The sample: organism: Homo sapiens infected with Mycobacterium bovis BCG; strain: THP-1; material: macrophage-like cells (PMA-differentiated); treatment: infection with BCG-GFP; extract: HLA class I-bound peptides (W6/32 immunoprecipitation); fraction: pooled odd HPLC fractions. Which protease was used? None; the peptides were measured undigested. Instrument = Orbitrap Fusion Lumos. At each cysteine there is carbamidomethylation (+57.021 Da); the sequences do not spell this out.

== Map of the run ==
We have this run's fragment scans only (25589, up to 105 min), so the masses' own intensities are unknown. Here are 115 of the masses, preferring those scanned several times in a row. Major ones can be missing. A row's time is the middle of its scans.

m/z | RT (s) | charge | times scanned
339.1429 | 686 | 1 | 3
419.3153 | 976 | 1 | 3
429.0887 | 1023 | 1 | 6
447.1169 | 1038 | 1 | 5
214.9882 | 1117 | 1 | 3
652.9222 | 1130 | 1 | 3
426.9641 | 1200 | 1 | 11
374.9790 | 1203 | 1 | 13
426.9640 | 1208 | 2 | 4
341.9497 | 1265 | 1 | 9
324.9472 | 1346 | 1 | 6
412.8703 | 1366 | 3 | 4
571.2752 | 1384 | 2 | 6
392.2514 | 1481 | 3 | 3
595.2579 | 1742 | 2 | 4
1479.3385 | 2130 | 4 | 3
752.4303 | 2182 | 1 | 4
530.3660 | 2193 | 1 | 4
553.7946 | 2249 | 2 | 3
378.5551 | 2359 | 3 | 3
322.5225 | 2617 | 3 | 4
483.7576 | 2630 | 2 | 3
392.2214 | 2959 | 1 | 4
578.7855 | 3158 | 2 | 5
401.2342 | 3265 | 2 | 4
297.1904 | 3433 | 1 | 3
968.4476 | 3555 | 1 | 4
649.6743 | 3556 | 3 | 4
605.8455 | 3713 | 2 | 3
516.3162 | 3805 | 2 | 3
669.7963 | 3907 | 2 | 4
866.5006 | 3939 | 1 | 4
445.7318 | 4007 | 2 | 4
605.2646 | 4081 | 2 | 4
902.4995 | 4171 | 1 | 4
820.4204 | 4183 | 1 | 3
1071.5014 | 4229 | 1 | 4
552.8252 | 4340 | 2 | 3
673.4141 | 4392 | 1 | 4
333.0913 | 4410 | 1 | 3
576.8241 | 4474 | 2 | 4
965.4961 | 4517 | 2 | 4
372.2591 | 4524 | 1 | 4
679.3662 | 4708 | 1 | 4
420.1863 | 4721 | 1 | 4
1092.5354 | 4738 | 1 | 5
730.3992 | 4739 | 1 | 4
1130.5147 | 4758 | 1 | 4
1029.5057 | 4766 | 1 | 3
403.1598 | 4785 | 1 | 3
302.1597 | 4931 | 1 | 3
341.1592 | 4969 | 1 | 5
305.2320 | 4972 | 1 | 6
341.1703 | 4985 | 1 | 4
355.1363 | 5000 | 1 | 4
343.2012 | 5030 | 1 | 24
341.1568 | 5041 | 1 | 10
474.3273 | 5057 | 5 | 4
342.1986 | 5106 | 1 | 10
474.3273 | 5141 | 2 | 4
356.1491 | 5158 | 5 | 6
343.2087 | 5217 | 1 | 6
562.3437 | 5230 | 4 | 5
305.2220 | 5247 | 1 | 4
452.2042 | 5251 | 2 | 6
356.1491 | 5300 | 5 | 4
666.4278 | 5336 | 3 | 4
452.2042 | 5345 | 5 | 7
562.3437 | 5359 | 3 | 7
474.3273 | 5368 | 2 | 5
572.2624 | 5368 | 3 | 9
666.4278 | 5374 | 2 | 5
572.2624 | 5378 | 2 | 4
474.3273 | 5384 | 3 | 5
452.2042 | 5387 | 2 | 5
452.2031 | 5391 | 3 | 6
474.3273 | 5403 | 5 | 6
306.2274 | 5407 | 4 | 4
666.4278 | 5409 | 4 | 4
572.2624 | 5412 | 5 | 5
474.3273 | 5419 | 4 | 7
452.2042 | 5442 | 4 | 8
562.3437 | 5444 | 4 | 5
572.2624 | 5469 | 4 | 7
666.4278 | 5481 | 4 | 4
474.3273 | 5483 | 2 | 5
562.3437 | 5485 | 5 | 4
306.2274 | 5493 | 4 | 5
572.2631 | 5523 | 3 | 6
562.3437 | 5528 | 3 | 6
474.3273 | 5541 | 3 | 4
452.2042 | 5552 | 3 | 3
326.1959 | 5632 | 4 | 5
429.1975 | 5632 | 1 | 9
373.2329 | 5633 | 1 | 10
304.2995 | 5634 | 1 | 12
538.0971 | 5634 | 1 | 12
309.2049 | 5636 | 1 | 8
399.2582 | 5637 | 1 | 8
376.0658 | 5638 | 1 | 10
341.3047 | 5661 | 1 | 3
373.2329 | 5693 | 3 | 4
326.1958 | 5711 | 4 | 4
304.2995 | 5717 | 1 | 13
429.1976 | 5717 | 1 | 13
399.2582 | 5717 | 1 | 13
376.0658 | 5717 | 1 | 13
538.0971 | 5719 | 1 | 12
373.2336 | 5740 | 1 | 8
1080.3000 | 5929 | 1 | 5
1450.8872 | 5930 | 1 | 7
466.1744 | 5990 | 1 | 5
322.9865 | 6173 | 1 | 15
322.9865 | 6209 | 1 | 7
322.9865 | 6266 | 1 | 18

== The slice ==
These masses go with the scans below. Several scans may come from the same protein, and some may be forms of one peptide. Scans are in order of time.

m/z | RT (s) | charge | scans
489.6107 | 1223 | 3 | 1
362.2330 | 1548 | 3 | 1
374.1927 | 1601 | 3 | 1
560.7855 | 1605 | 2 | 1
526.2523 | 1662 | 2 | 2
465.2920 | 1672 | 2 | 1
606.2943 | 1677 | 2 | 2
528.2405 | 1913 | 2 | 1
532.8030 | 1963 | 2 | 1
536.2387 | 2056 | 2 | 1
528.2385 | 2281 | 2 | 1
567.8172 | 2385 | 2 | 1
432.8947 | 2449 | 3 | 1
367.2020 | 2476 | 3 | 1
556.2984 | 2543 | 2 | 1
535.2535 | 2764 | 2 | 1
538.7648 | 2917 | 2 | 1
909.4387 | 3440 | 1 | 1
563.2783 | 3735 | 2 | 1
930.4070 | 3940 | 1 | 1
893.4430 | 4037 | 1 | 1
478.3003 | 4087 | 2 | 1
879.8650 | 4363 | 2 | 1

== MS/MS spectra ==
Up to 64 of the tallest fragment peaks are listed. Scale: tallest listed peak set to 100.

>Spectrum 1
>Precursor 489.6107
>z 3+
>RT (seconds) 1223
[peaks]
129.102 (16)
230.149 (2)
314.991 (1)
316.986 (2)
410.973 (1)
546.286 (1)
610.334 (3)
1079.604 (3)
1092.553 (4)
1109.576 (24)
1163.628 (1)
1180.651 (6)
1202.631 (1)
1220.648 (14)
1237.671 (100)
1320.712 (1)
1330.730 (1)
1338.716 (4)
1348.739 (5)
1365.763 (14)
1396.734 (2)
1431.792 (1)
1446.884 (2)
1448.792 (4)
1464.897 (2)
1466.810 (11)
Proposed sequence: TKGTSSFGKRRNK (confidence 90%)
From: Large ribosomal subunit protein eL37 (RPL37, P61927, Homo sapiens)
Fragment annotation:
y(1)-H2O: 129.102
b(2): 230.149
y(11)-H2O 2+: 610.334
y(9): 1079.604
y(10)-NH3: 1163.628
y(10): 1180.651
y(11)-NH3: 1220.648
y(11): 1237.671
b(12): 1320.712
y(12)-NH3: 1348.739
y(12): 1365.763
parent: 1466.810

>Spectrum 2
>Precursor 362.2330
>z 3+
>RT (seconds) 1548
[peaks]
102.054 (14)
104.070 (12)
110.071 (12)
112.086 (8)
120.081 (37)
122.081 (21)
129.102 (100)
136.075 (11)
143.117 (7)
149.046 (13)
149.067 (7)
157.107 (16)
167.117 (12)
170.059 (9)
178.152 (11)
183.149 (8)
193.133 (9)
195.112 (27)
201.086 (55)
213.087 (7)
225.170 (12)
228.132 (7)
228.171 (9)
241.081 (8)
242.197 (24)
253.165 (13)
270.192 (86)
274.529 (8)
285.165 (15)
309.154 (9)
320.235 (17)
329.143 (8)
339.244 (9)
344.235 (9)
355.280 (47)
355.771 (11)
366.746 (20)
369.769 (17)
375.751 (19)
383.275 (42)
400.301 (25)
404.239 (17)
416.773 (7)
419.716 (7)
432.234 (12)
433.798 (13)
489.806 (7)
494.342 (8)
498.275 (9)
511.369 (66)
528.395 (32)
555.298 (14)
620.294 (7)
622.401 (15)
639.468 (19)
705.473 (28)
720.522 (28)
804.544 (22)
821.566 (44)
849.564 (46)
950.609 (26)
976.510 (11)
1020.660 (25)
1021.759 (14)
Proposed sequence: RLIKKVQEA (confidence 99%)
From: Golgi phosphoprotein 3 (GOLPH3, Q9H4A6, Homo sapiens)
Fragment annotation:
immonium E: 102.054
immonium R-NH3: 112.086
y(2)-H2O: 201.086
a(2): 242.197
b(2)-NH3: 253.165
b(2): 270.192
b(5) 2+: 320.235
y(3)-H2O: 329.143
a(3): 355.280
b(6) 2+: 369.769
b(3): 383.275
b(7) 2+: 433.798
b(8)-NH3 2+: 489.806
b(4)-NH3: 494.342
b(4): 511.369
b(5): 639.468
b(6)-H2O: 720.522
b(7)-NH3: 849.564

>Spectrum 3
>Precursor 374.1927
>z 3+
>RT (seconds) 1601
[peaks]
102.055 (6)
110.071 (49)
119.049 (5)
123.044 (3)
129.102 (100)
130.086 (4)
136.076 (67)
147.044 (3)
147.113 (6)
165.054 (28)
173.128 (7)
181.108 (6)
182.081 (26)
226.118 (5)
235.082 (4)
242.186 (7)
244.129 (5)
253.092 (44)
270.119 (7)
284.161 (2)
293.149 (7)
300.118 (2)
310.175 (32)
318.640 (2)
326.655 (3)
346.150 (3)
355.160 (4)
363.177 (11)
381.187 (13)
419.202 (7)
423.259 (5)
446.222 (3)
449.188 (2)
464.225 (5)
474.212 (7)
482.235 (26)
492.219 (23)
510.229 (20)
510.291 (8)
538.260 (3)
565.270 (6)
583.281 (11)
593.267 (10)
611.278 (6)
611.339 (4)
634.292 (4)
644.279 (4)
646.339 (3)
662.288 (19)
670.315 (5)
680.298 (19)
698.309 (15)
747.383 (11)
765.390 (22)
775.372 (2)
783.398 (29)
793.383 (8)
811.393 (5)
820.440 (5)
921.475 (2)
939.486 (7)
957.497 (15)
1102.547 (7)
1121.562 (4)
Proposed sequence: HDKETSIKY (confidence 99%)
From: Folliculin (FLCN, Q8NFG4, Homo sapiens)
Fragment annotation:
immonium E: 102.055
immonium H: 110.071
immonium Y: 136.076
y(1): 182.081
b(2)-H2O: 235.082
internal IK: 242.186
internal DK: 244.129
b(2): 253.092
y(2)-NH3: 293.149
y(2): 310.175
b(3)-H2O: 363.177
b(3): 381.187
y(3): 423.259
internal KETS: 446.222
a(4): 482.235
b(4)-H2O: 492.219
b(4): 510.229
y(4): 510.291
a(5): 583.281
b(5)-H2O: 593.267
b(5): 611.278
y(5): 611.339
a(6): 670.315
b(6)-H2O: 680.298
b(6): 698.309
a(7): 783.398
b(7)-H2O: 793.383
b(7): 811.393
b(8)-H2O: 921.475
b(8): 939.486

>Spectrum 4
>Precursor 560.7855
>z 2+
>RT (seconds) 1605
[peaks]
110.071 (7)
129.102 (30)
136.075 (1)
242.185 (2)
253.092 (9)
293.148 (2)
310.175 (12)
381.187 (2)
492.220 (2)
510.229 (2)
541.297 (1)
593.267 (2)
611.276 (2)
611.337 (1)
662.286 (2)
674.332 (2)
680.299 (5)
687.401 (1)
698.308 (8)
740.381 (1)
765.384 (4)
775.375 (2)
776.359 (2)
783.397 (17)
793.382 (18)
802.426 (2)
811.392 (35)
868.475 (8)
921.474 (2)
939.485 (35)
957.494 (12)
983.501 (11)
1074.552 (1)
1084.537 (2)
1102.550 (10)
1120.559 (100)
Same neutral mass as scan 3, at another charge and at about the same time. The peaks in common include scan 3's b(3), b(4), b(5), b(6), b(7), b(8), y(2) and y(5).
Proposed sequence: HDKETSIKY (confidence 99%)
From: Folliculin (FLCN, Q8NFG4, Homo sapiens)
Fragment annotation:
immonium H: 110.071
immonium Y: 136.075
internal IK: 242.185
b(2): 253.092
y(2)-NH3: 293.148
y(2): 310.175
b(3): 381.187
b(4)-H2O: 492.220
b(4): 510.229
b(5)-H2O: 593.267
b(5): 611.276
y(5): 611.337
b(6)-H2O: 680.299
b(6): 698.308
y(6): 740.381
a(7): 783.397
b(7)-H2O: 793.382
b(7): 811.392
y(7): 868.475
b(8)-H2O: 921.474
b(8): 939.485
y(8): 983.501
parent: 1120.559

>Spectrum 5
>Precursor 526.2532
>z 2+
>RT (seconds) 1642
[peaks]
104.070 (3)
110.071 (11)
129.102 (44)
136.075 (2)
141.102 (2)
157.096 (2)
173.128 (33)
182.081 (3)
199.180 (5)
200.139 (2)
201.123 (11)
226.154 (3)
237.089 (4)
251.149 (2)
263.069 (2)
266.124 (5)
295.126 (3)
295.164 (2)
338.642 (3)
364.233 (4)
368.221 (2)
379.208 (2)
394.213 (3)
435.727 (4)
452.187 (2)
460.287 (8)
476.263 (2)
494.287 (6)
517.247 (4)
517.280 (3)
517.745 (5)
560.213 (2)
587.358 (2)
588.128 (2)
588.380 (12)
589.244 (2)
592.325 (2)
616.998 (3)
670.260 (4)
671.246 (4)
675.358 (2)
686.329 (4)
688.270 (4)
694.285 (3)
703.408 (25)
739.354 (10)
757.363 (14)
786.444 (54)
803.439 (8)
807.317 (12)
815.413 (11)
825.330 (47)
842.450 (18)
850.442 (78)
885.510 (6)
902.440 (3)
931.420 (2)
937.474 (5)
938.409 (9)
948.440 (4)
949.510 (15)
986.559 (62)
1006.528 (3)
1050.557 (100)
Proposed sequence: ILHQEGHSM (confidence 99%)
From: U4/U6 small nuclear ribonucleoprotein Prp4 (PRPF4, O43172, Homo sapiens)
Fragment annotation:
immonium H: 110.071
a(2): 199.180
y(2): 237.089
b(3): 364.233
parent-H2O 2+: 517.247
y(5): 560.213
y(6)-H2O: 670.260
y(6)-NH3: 671.246
y(6): 688.270
y(7)-H2O: 807.317
b(7): 815.413
y(7): 825.330
b(8): 902.440
y(8): 938.409
Looks chimeric with: TVM(+15.99)DKTRAL, charge 2, m/z 525.78; its peaks: b(2) 201.123, y(4) 460.287, y(5) 588.380, y(6) 703.408, y(7) 850.442, y(8) 949.510

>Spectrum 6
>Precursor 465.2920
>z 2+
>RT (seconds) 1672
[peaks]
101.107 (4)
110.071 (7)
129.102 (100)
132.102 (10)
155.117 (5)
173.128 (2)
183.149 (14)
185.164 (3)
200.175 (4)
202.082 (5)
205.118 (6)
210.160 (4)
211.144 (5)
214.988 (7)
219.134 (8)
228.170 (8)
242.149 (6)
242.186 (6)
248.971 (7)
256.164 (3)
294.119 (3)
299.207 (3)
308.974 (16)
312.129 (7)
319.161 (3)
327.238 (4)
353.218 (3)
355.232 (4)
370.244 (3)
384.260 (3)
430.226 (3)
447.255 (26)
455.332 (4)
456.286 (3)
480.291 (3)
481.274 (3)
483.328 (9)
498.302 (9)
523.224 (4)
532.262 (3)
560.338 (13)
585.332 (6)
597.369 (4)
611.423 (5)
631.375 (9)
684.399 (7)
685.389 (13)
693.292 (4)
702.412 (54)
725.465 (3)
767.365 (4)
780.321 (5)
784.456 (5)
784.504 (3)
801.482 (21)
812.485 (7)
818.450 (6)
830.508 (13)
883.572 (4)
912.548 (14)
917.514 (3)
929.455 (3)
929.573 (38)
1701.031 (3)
Proposed sequence: KVAAIKNSV (confidence 99%)
From: Signal transducer and activator of transcription 4 (STAT4, Q14765, Homo sapiens)
Fragment annotation:
a(1): 101.107
a(2): 200.175
y(2): 205.118
b(2)-H2O: 210.160
b(2)-NH3: 211.144
b(2): 228.170
internal VAA: 242.149
internal AAI: 256.164
b(3): 299.207
y(3): 319.161
b(4)-NH3: 353.218
internal VAAI: 355.232
b(4): 370.244
internal AAIK: 384.260
y(4)-NH3: 430.226
y(4): 447.255
a(5): 455.332
parent-H2O 2+: 456.286
b(5): 483.328
y(5): 560.338
b(6): 611.423
y(6): 631.375
y(7)-H2O: 684.399
y(7)-NH3: 685.389
y(7): 702.412
b(7): 725.465
y(8)-NH3: 784.456
y(8): 801.482
parent: 929.573

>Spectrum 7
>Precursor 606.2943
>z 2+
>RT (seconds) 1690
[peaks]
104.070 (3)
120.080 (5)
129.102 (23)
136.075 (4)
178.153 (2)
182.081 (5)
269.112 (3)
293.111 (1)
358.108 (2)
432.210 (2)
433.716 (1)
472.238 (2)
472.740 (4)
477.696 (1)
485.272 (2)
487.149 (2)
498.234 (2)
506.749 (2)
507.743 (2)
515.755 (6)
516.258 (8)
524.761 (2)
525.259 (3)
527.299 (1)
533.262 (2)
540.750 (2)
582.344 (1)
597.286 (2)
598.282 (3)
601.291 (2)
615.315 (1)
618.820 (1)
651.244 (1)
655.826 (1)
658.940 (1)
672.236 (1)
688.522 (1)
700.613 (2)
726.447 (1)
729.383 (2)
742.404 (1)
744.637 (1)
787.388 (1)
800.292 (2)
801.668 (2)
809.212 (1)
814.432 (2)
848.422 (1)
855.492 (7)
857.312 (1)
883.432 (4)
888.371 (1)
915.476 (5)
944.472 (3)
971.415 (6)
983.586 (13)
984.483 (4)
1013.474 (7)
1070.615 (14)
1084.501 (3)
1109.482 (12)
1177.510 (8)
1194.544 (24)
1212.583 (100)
Proposed sequence: unidentified

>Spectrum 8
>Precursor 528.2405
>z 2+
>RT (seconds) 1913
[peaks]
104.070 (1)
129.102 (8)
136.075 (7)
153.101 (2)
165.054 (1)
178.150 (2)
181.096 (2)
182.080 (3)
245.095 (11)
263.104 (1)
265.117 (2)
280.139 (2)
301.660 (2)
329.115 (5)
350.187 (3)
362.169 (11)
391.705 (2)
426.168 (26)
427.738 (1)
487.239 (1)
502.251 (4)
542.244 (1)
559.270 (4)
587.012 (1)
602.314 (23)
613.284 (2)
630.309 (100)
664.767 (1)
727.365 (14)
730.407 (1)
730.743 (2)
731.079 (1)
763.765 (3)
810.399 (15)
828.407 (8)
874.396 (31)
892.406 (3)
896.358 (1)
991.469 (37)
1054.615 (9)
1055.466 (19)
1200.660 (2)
Proposed sequence: (-17.03)-QPRHGAPM(+15.99)Y (confidence 99%)
From: Adenosine 3'-phospho 5'-phosphosulfate transporter 1 (SLC35B2, Q8TB61, Homo sapiens)
Fragment annotation:
immonium Y: 136.075
a(2): 181.096
y(1): 182.080
internal PM(+15.99): 245.095
y(2)-CH4SO: 265.117
b(5) 2+: 280.139
y(2): 329.115
y(3)-CH4SO: 362.169
y(3): 426.168
b(4): 502.251
b(5)-NH3: 542.244
b(5): 559.270
a(6): 602.314
b(6)-NH3: 613.284
b(6): 630.309
b(7): 727.365
b(8)-CH4SO: 810.399
b(8): 874.396
parent: 1055.466

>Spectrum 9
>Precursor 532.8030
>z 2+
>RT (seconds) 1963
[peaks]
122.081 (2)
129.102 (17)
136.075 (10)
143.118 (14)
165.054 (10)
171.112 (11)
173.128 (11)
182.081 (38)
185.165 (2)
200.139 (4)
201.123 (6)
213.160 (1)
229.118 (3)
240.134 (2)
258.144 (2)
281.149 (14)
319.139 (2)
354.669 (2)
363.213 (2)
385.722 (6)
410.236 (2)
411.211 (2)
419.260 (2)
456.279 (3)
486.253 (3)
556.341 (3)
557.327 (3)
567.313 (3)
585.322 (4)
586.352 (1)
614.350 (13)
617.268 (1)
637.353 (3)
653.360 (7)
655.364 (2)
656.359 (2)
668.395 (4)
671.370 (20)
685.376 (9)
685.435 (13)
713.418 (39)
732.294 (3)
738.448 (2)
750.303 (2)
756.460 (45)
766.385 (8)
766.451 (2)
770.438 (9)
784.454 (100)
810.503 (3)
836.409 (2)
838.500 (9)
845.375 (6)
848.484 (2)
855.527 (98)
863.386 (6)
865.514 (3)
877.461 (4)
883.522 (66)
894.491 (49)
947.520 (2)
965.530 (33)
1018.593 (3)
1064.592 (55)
Proposed sequence: VAKEKDIVY (confidence 99%)
From: Transmembrane protein 50A (TMEM50A, O95807, Homo sapiens)
Fragment annotation:
immonium Y: 136.075
a(2): 143.118
b(2): 171.112
y(1): 182.081
internal IV-CO: 185.165
internal AK: 200.139
internal DI-CO: 201.123
internal IV: 213.160
internal DI: 229.118
internal KE-H2O: 240.134
internal KE: 258.144
y(2): 281.149
b(4)-H2O: 410.236
internal KDIV: 456.279
internal EKDI: 486.253
b(5): 556.341
y(5): 637.353
b(6)-H2O: 653.360
b(6): 671.370
a(7): 756.460
b(7)-H2O: 766.451
b(7): 784.454
a(8): 855.527
b(8)-H2O: 865.514
y(7)-NH3: 877.461
b(8): 883.522
y(7): 894.491
y(8)-H2O: 947.520
y(8): 965.530
parent: 1064.592

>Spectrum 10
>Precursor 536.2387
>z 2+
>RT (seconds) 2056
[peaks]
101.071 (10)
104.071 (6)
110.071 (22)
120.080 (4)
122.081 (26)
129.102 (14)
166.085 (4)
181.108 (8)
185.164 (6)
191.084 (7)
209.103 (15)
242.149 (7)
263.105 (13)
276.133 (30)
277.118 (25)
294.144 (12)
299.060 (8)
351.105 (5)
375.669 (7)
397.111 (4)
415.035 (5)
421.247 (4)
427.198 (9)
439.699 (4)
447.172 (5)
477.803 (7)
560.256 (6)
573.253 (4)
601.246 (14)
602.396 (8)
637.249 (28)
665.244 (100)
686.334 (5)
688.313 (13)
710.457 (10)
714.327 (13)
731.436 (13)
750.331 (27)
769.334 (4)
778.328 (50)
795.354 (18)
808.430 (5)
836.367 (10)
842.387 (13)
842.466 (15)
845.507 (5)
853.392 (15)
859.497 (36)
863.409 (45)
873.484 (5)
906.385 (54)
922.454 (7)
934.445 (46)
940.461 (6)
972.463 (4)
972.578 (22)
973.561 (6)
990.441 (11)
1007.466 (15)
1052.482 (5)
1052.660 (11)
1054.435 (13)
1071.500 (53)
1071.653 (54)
Proposed sequence: M(+15.99)AHDGHIQF (confidence 99%)
From: Zinc finger SWIM domain-containing protein 6 (ZSWIM6, Q9HCJ5, Homo sapiens)
Fragment annotation:
immonium Q: 101.071
immonium H: 110.071
immonium F: 120.080
y(1): 166.085
a(2): 191.084
y(2)-H2O: 276.133
y(2)-NH3: 277.118
y(2): 294.144
y(7) 2+: 427.198
internal HDGH: 447.172
b(6)-CH4SO: 601.246
a(6): 637.249
b(6): 665.244
b(7)-CH4SO: 714.327
a(7): 750.331
b(7): 778.328
y(7)-NH3: 836.367
b(8)-CH4SO: 842.387
y(7): 853.392
b(8): 906.385

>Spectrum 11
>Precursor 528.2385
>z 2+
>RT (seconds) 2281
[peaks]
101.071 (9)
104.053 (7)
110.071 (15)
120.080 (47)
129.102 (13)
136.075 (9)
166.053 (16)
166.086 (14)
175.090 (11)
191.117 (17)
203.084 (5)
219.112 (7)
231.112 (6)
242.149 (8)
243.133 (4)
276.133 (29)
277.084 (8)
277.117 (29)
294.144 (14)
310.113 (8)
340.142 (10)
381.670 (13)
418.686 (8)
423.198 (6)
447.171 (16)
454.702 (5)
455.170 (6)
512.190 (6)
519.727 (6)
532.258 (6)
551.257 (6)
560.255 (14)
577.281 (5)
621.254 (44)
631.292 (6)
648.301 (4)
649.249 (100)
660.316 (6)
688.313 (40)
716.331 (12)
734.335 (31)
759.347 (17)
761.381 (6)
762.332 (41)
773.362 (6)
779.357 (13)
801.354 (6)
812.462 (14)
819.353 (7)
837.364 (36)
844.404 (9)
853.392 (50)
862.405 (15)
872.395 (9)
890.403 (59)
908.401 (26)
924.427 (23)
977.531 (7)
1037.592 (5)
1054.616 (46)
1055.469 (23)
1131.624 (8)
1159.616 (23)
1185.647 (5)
Against scan 10, the neutral mass is about 16.00 Da lighter. The peaks in common include that scan's y(1), y(2) and y(7). Shifted by that mass: that scan's b(6) to 649.249, b(7) to 762.332.
Proposed sequence: MAHDGHIQF (confidence 99%)
From: Zinc finger SWIM domain-containing protein 6 (ZSWIM6, Q9HCJ5, Homo sapiens)
Fragment annotation:
immonium Q: 101.071
immonium M: 104.053
immonium H: 110.071
immonium F: 120.080
y(1): 166.086
a(2): 175.090
b(2): 203.084
internal IQ: 242.149
y(2)-H2O: 276.133
y(2)-NH3: 277.117
y(2): 294.144
internal HDG: 310.113
b(3): 340.142
b(7) 2+: 381.670
y(7)-NH3 2+: 418.686
internal DGHI: 423.198
internal HDGH: 447.171
b(4): 455.170
b(5): 512.190
parent-NH3 2+: 519.727
a(6): 621.254
b(6): 649.249
y(6): 716.331
a(7): 734.335
b(7): 762.332
y(7): 853.392
y(8): 924.427
parent: 1055.469

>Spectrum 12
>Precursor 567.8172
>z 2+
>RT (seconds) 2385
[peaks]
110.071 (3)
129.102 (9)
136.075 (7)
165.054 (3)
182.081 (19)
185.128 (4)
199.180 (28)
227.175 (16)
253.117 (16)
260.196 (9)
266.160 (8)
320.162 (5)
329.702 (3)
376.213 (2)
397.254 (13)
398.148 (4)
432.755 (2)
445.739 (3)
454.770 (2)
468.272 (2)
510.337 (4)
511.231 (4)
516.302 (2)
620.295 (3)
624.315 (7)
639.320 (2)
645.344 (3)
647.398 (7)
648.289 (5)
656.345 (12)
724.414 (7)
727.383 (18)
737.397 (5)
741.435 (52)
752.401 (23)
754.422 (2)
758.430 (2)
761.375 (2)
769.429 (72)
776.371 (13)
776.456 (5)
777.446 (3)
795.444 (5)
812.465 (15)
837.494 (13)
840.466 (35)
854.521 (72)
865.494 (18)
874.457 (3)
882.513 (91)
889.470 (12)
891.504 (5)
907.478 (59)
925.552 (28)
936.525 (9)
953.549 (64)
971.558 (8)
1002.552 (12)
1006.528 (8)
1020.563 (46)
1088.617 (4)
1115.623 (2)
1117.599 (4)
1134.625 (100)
Proposed sequence: KDRQQLLAY (confidence 99%)
From: Spermatogenesis-defective protein 39 homolog (VIPAS39, Q9H9C1, Homo sapiens)
Fragment annotation:
immonium Y: 136.075
y(1): 182.081
y(2): 253.117
b(5)-NH3 2+: 320.162
b(6)-H2O 2+: 376.213
b(7)-H2O 2+: 432.755
b(8)-H2O 2+: 468.272
b(5)-NH3: 639.320
b(5): 656.345
a(6): 741.435
b(6)-NH3: 752.401
b(6): 769.429
a(7): 854.521
b(7)-NH3: 865.494
b(7): 882.513
y(7): 891.504
a(8): 925.552
b(8)-NH3: 936.525
b(8): 953.549
y(8): 1006.528
parent: 1134.625
Looks chimeric with: ILMEHIHKL, charge 2, m/z 567.33; its peaks: b(2) 227.175, y(2) 260.196, y(3) 397.254, y(4) 510.337, b(5) 624.315, y(5) 647.398, b(6) 737.397, b(7) 874.457, y(7) 907.478, b(8) 1002.552, y(8) 1020.563

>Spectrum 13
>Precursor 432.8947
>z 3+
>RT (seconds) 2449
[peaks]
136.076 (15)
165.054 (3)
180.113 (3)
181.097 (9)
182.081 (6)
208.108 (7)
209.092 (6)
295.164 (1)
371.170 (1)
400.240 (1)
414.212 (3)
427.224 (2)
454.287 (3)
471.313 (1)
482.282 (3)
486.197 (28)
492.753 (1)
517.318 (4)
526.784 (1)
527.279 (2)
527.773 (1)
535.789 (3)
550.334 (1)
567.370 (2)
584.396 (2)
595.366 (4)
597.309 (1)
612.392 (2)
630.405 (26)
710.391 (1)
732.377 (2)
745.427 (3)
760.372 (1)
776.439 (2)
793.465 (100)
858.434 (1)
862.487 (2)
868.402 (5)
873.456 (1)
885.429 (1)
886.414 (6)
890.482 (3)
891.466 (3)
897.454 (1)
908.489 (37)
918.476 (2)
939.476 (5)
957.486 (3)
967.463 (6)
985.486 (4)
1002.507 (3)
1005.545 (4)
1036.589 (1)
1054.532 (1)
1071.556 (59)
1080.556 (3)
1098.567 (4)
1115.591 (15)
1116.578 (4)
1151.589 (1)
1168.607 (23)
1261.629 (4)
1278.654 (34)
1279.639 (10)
Proposed sequence: QPYDSRRVLY (confidence 99%)
From: Protein DOP1B (DOP1B, Q9Y3R5, Homo sapiens)
Fragment annotation:
immonium Y: 136.076
y(1): 182.081
b(2)-H2O: 208.108
b(2)-NH3: 209.092
y(2): 295.164
b(3)-H2O: 371.170
internal SRR: 400.240
b(4)-H2O: 486.197
b(8)-H2O 2+: 492.753
y(8)-H2O 2+: 527.279
y(8)-NH3 2+: 527.773
y(4): 550.334
y(6)-NH3: 776.439
y(6): 793.465
b(7)-H2O: 885.429
b(7)-NH3: 886.414
y(7)-H2O: 890.482
y(7)-NH3: 891.466
y(7): 908.489
b(8)-NH3: 985.486
b(8): 1002.507
y(8)-NH3: 1054.532
y(8): 1071.556
b(9)-NH3: 1098.567
b(9): 1115.591
y(9)-NH3: 1151.589
y(9): 1168.607

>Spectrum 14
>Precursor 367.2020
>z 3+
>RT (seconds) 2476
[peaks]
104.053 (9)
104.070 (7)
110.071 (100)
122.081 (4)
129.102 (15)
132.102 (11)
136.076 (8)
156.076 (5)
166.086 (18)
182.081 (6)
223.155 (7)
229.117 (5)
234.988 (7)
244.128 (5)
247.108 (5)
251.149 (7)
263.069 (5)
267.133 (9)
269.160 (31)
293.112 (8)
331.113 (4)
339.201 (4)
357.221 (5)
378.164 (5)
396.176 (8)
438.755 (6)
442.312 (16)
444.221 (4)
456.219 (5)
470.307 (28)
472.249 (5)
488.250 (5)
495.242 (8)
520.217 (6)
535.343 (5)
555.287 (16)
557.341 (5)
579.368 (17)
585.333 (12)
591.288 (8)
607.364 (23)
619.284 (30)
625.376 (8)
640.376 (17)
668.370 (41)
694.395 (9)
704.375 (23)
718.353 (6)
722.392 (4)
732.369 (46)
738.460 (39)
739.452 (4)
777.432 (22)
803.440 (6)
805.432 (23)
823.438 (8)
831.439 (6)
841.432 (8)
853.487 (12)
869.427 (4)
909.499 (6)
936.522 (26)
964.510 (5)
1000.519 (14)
Proposed sequence: VM(+15.99)DTRVIHI (confidence 99%)
From: Cyclic AMP-dependent transcription factor ATF-6 beta (ATF6B, Q99941, Homo sapiens)
Fragment annotation:
immonium M: 104.053
immonium H: 110.071
y(1): 132.102
b(2): 247.108
y(2)-H2O: 251.149
y(2): 269.160
internal TRV: 357.221
internal TRVI: 470.307
internal DTRV: 472.249
internal M(+15.99)DTR: 520.217
b(5)-CH4SO: 555.287
a(5): 591.288
b(5): 619.284
b(6): 718.353
y(6): 738.460
a(7): 803.440
b(7): 831.439
y(7): 853.487
y(8)-CH4SO: 936.522
y(8): 1000.519

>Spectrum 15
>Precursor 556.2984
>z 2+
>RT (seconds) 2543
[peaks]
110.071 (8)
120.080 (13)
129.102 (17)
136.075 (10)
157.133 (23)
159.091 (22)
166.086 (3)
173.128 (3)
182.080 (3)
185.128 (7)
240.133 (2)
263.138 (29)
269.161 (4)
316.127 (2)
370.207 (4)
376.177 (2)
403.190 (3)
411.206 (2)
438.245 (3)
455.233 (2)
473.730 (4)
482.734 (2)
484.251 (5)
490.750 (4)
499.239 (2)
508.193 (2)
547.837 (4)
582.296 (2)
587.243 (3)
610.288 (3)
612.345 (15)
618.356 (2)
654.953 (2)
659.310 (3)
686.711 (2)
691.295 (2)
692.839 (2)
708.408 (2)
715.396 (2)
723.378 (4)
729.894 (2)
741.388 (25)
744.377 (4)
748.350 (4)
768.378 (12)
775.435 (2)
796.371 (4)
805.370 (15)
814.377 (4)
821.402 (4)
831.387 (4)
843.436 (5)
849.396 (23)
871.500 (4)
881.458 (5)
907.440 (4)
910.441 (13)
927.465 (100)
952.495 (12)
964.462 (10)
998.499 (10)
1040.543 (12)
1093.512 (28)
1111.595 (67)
Proposed sequence: ALWEKNTHL (confidence 99%)
From: Centrosome-associated protein CEP250 (CEP250, Q9BV73, Homo sapiens)
Fragment annotation:
immonium H: 110.071
a(2): 157.133
immonium W: 159.091
b(2): 185.128
y(2): 269.161
internal WE: 316.127
y(3): 370.207
y(7)-H2O 2+: 455.233
y(4): 484.251
b(8) 2+: 490.750
y(5): 612.345
y(6)-H2O: 723.378
y(6): 741.388
b(7): 843.436
y(7)-NH3: 910.441
y(7): 927.465
y(8): 1040.543

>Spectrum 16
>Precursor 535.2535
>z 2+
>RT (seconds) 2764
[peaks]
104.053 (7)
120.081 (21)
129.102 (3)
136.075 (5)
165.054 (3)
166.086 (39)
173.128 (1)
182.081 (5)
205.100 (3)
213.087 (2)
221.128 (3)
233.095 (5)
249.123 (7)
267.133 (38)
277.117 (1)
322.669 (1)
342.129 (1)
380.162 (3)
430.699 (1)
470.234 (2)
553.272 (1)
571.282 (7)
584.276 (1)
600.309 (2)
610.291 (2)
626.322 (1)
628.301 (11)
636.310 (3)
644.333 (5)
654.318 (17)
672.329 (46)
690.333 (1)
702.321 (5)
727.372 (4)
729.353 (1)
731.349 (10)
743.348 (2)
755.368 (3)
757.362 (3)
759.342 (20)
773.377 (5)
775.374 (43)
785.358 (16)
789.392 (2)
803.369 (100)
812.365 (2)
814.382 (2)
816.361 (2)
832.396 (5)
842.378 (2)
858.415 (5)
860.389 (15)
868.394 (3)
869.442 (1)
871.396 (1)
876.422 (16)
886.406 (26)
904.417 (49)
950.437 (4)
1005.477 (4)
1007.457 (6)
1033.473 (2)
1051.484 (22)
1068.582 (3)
Proposed sequence: TPRDTTMTF (confidence 99%)
From: Calcium-transporting ATPase type 2C member 1 (ATP2C1, P98194, Homo sapiens)
Fragment annotation:
immonium M: 104.053
immonium F: 120.081
y(1): 166.086
internal TM-CO: 205.100
internal TM: 233.095
y(2)-H2O: 249.123
y(2): 267.133
y(3)-H2O: 380.162
b(4): 470.234
b(5)-H2O: 553.272
b(5): 571.282
a(6): 644.333
b(6)-H2O: 654.318
b(6): 672.329
internal PRDTTM: 702.321
a(7): 775.374
b(7)-H2O: 785.358
b(7): 803.369
y(7): 871.396
a(8): 876.422
b(8)-H2O: 886.406
b(8): 904.417
y(8)-H2O: 950.437

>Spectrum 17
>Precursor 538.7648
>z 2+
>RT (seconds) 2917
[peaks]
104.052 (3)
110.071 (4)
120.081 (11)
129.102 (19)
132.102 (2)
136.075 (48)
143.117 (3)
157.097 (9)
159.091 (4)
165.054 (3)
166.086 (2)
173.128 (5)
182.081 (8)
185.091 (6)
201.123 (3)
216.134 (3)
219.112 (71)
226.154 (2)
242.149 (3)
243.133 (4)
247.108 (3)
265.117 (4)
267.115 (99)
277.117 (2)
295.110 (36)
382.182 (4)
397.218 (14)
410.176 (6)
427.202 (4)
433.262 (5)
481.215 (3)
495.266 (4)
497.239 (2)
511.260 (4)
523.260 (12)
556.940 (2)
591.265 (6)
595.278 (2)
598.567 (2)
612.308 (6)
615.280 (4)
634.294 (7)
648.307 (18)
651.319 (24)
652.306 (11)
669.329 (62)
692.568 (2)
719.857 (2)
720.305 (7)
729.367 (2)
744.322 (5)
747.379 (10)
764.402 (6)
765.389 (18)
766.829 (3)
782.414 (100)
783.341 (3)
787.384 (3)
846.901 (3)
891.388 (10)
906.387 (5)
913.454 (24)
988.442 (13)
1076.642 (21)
Proposed sequence: YMLGTNHQL (confidence 99%)
From: Protein DOP1B (DOP1B, Q9Y3R5, Homo sapiens)
Fragment annotation:
immonium M: 104.052
immonium H: 110.071
y(1): 132.102
immonium Y: 136.075
y(2)-H2O: 242.149
y(2)-NH3: 243.133
a(2): 267.115
b(2): 295.110
y(3): 397.218
internal GTNH: 410.176
internal TNHQ: 481.215
y(4): 511.260
y(5)-NH3: 595.278
y(5): 612.308
y(6)-H2O: 651.319
y(6)-NH3: 652.306
y(6): 669.329
y(7)-H2O: 764.402
y(7)-NH3: 765.389
y(7): 782.414
y(8): 913.454

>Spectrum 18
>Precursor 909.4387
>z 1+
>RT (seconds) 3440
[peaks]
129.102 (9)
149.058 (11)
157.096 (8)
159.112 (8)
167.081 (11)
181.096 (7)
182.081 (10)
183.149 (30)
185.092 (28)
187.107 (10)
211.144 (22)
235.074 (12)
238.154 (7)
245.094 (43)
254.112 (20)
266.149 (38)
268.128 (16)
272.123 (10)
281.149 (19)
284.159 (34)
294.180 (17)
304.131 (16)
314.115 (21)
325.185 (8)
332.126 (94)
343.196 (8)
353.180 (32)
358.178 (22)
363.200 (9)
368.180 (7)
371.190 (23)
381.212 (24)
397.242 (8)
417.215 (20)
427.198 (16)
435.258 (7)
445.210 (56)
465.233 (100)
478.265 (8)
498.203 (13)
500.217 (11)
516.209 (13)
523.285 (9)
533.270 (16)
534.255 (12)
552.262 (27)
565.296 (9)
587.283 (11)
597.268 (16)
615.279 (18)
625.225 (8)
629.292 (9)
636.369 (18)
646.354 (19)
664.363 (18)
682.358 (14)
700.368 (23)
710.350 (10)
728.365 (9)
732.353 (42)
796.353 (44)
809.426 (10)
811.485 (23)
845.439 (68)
Proposed sequence: LPM(+15.99)SPSVY (confidence 99%)
From: Signal transducer and activator of transcription 4 (STAT4, Q14765, Homo sapiens)
Fragment annotation:
y(1): 182.081
a(2): 183.149
b(2): 211.144
internal SPS-H2O: 254.112
internal PSV-H2O: 266.149
internal SPS: 272.123
y(2): 281.149
internal PSV: 284.159
b(3)-CH4SO: 294.180
internal PM(+15.99)S-H2O: 314.115
internal PM(+15.99)S: 332.126
b(3): 358.178
y(3): 368.180
internal SPSV: 371.190
b(4)-CH4SO: 381.212
a(4): 417.215
b(4)-H2O: 427.198
b(4): 445.210
y(4): 465.233
b(5)-CH4SO: 478.265
internal PM(+15.99)SPS: 516.209
y(5)-H2O: 534.255
y(5): 552.262
b(6)-CH4SO: 565.296
internal PM(+15.99)SPSV: 615.279
b(6): 629.292
b(7)-CH4SO: 664.363
a(7): 700.368
b(7)-H2O: 710.350
b(7): 728.365
y(7)-CH4SO: 732.353
y(7): 796.353
parent-CH4SO: 845.439

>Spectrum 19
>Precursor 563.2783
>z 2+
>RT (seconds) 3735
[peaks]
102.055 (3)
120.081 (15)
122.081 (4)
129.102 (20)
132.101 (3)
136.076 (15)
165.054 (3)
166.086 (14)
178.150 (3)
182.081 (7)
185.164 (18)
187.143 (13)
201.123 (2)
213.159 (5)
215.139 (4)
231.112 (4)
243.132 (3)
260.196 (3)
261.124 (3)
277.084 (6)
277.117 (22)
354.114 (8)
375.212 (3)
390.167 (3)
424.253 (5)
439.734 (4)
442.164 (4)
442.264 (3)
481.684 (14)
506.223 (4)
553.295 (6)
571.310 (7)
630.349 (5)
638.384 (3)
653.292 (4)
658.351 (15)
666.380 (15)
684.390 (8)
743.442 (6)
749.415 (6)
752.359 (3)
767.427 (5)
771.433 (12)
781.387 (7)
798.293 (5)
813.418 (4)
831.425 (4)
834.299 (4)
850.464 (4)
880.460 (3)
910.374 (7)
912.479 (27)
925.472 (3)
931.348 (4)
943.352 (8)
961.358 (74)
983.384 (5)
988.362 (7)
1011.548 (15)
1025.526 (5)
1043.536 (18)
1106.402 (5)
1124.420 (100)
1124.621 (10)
Proposed sequence: EAKLEIM(+15.99)EF (confidence 99%)
From: Mitochondrial inner membrane m-AAA protease component AFG3L2 (AFG3L2, Q9Y4W6, Homo sapiens)
Fragment annotation:
a(1): 102.055
immonium F: 120.081
y(1): 166.086
y(2)-H2O: 277.117
b(4)-H2O: 424.253
y(3): 442.164
b(4): 442.264
b(5)-H2O: 553.295
b(5): 571.310
b(6)-H2O: 666.380
b(6): 684.390
b(7)-CH4SO: 767.427
b(7)-H2O: 813.418
b(7): 831.425
y(7): 925.472

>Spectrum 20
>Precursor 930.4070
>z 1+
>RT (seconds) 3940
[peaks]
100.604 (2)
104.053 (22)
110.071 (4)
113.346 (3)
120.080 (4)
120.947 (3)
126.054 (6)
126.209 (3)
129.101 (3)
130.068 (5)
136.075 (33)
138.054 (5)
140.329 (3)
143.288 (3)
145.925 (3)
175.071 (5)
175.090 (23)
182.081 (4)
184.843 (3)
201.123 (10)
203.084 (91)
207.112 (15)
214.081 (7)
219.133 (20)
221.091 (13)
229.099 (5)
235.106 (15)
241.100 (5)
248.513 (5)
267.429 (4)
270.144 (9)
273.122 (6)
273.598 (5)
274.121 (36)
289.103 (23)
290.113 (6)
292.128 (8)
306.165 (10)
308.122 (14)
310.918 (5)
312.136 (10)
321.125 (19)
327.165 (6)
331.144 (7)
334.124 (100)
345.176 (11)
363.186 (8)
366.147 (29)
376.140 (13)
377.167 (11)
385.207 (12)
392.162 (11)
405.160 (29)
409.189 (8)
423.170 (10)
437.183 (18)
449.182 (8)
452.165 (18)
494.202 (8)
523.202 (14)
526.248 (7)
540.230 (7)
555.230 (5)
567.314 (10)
Proposed sequence: MAMAYGSSL (confidence 99%)
From: Protein YIF1B (YIF1B, Q5BJH7, Homo sapiens)
Fragment annotation:
immonium M: 104.053
immonium Y: 136.075
internal SS: 175.071
a(2): 175.090
y(2)-H2O: 201.123
b(2): 203.084
internal AY-CO: 207.112
y(2): 219.133
internal YG: 221.091
internal AY: 235.106
internal AMA: 274.121
internal YGS-H2O: 290.113
internal AYG: 292.128
y(3): 306.165
internal YGS: 308.122
b(3): 334.124
y(4)-H2O: 345.176
y(4): 363.186
internal MAY: 366.147
a(4): 377.167
b(4): 405.160
internal MAYG: 423.170
internal AMAY: 437.183
y(5): 526.248

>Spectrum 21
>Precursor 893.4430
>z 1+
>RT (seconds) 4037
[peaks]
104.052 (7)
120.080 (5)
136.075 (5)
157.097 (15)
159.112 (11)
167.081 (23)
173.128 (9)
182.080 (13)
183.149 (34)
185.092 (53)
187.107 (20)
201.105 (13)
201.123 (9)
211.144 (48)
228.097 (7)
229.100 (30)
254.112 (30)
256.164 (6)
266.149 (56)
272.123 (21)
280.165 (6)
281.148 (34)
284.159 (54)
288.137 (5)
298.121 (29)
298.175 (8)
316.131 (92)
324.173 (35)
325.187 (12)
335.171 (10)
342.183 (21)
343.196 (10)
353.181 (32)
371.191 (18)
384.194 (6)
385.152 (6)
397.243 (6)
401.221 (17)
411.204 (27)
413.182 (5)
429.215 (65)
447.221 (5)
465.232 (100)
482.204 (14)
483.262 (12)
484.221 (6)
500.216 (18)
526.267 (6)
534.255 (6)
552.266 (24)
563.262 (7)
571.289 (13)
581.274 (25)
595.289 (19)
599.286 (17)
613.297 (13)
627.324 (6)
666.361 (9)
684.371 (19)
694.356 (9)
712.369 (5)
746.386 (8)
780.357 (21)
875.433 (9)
Against scan 18, this peptide measures about 16.00 Da lighter. Recurring here: that scan's b(2), y(1), y(2), y(4) and y(5). Shifted by that mass: that scan's b(3) to 342.183, b(4) to 429.215, b(6) to 613.297, b(7) to 712.369, y(7) to 780.357.
Proposed sequence: LPMSPSVY (confidence 99%)
From: Signal transducer and activator of transcription 4 (STAT4, Q14765, Homo sapiens)
Fragment annotation:
immonium M: 104.052
immonium Y: 136.075
y(1): 182.080
a(2): 183.149
b(2): 211.144
internal SPS-H2O: 254.112
internal PSV-H2O: 266.149
internal SPS: 272.123
y(2): 281.148
internal PSV: 284.159
internal PMS-H2O: 298.121
internal PMS: 316.131
b(3): 342.183
internal SPSV: 371.191
a(4): 401.221
b(4)-H2O: 411.204
internal PMSP: 413.182
b(4): 429.215
y(4)-H2O: 447.221
y(4): 465.232
internal PMSPS: 500.216
b(5): 526.267
y(5)-H2O: 534.255
y(5): 552.266
b(6)-H2O: 595.289
internal PMSPSV: 599.286
b(6): 613.297
a(7): 684.371
b(7)-H2O: 694.356
b(7): 712.369
y(7): 780.357
parent-H2O: 875.433

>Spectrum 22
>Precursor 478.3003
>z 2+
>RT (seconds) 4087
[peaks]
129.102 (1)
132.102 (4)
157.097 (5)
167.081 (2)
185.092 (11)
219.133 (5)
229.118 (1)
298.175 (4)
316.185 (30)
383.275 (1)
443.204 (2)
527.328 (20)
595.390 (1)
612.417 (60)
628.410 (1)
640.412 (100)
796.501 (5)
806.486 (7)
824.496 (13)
Proposed sequence: RLISGLPSL (confidence 90%); else VIRSALPSL (confidence 5%)
More than one sequence is compatible with the scan.
From: N-alpha-acetyltransferase 25, NatB auxiliary subunit (NAA25, Q14CX7, Homo sapiens)
Fragment annotation, assuming the first:
y(1): 132.102
internal PS-CO: 157.097
internal PS-H2O: 167.081
internal PS: 185.092
y(2): 219.133
y(3)-H2O: 298.175
y(3): 316.185
b(3): 383.275
b(5): 527.328
a(6): 612.417
b(6): 640.412
a(8): 796.501
b(8)-H2O: 806.486
b(8): 824.496

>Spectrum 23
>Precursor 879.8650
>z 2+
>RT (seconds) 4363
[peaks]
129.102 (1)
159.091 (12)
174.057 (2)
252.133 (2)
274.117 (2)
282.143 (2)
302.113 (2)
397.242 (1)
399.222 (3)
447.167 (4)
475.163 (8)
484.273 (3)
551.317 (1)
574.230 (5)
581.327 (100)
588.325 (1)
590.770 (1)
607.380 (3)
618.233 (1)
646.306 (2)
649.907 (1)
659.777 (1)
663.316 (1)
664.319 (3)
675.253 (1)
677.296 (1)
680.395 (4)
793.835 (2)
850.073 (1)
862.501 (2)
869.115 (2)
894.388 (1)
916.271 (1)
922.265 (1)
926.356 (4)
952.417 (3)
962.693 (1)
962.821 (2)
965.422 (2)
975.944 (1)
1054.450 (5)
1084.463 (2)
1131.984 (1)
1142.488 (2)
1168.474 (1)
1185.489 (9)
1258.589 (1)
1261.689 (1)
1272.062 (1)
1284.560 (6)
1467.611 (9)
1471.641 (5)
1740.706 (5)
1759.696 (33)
Proposed sequence: (+42.01)-MDWVMKHNGPNDASD (confidence 99%)
From: Heterogeneous nuclear ribonucleoprotein H3 (HNRNPH3, P31942, Homo sapiens)
Fragment annotation:
immonium W: 159.091
b(1): 174.057
a(3): 447.167
b(3): 475.163
b(4): 574.230
y(6): 618.233
y(7): 675.253
y(9): 926.356
b(7)-H2O: 952.417
y(10): 1054.450
b(8): 1084.463
y(11): 1185.489
y(12): 1284.560
b(12): 1467.611

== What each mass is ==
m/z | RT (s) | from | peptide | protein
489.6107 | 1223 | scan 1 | TKGTSSFGKRRNK | RPL37
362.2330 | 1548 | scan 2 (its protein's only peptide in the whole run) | RLIKKVQEA | GOLPH3 (rests on one peptide)
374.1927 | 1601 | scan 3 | HDKETSIKY | FLCN
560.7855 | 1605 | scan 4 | HDKETSIKY | FLCN
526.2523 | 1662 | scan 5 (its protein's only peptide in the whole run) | ILHQEGHSM | PRPF4 (rests on one peptide)
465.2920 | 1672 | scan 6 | KVAAIKNSV | STAT4
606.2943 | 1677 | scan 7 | unassigned | -
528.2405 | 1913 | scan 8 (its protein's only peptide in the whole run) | (-17.03)-QPRHGAPM(+15.99)Y | SLC35B2 (rests on one peptide)
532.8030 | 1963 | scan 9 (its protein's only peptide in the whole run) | VAKEKDIVY | TMEM50A (rests on one peptide)
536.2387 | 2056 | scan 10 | M(+15.99)AHDGHIQF | ZSWIM6
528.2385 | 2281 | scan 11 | MAHDGHIQF | ZSWIM6
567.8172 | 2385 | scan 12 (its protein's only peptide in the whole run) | KDRQQLLAY | VIPAS39 (rests on one peptide)
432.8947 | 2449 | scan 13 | QPYDSRRVLY | DOP1B
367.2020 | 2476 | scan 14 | VM(+15.99)DTRVIHI | ATF6B
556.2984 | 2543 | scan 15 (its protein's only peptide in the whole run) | ALWEKNTHL | CEP250 (rests on one peptide)
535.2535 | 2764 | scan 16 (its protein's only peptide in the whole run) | TPRDTTMTF | ATP2C1 (rests on one peptide)
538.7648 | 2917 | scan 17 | YMLGTNHQL | DOP1B
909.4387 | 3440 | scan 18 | LPM(+15.99)SPSVY | STAT4
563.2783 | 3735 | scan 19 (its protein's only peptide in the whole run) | EAKLEIM(+15.99)EF | AFG3L2 (rests on one peptide)
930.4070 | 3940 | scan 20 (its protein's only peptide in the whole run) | MAMAYGSSL | YIF1B (rests on one peptide)
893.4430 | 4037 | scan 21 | LPMSPSVY | STAT4
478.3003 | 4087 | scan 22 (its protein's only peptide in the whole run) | RLISGLPSL | NAA25 (rests on one peptide)
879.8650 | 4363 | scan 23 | (+42.01)-MDWVMKHNGPNDASD | HNRNPH3

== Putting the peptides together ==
- Scans 6, 18 and 21: 2 peptides of Signal transducer and activator of transcription 4 (STAT4, Q14765, Homo sapiens). These scans cover residues 146-154 and 718-725 of its 748 residues.
- Scans 13 and 17: 2 peptides of Protein DOP1B (DOP1B, Q9Y3R5, Homo sapiens). These scans cover residues 218-226 and 1233-1242 of its 2298 residues.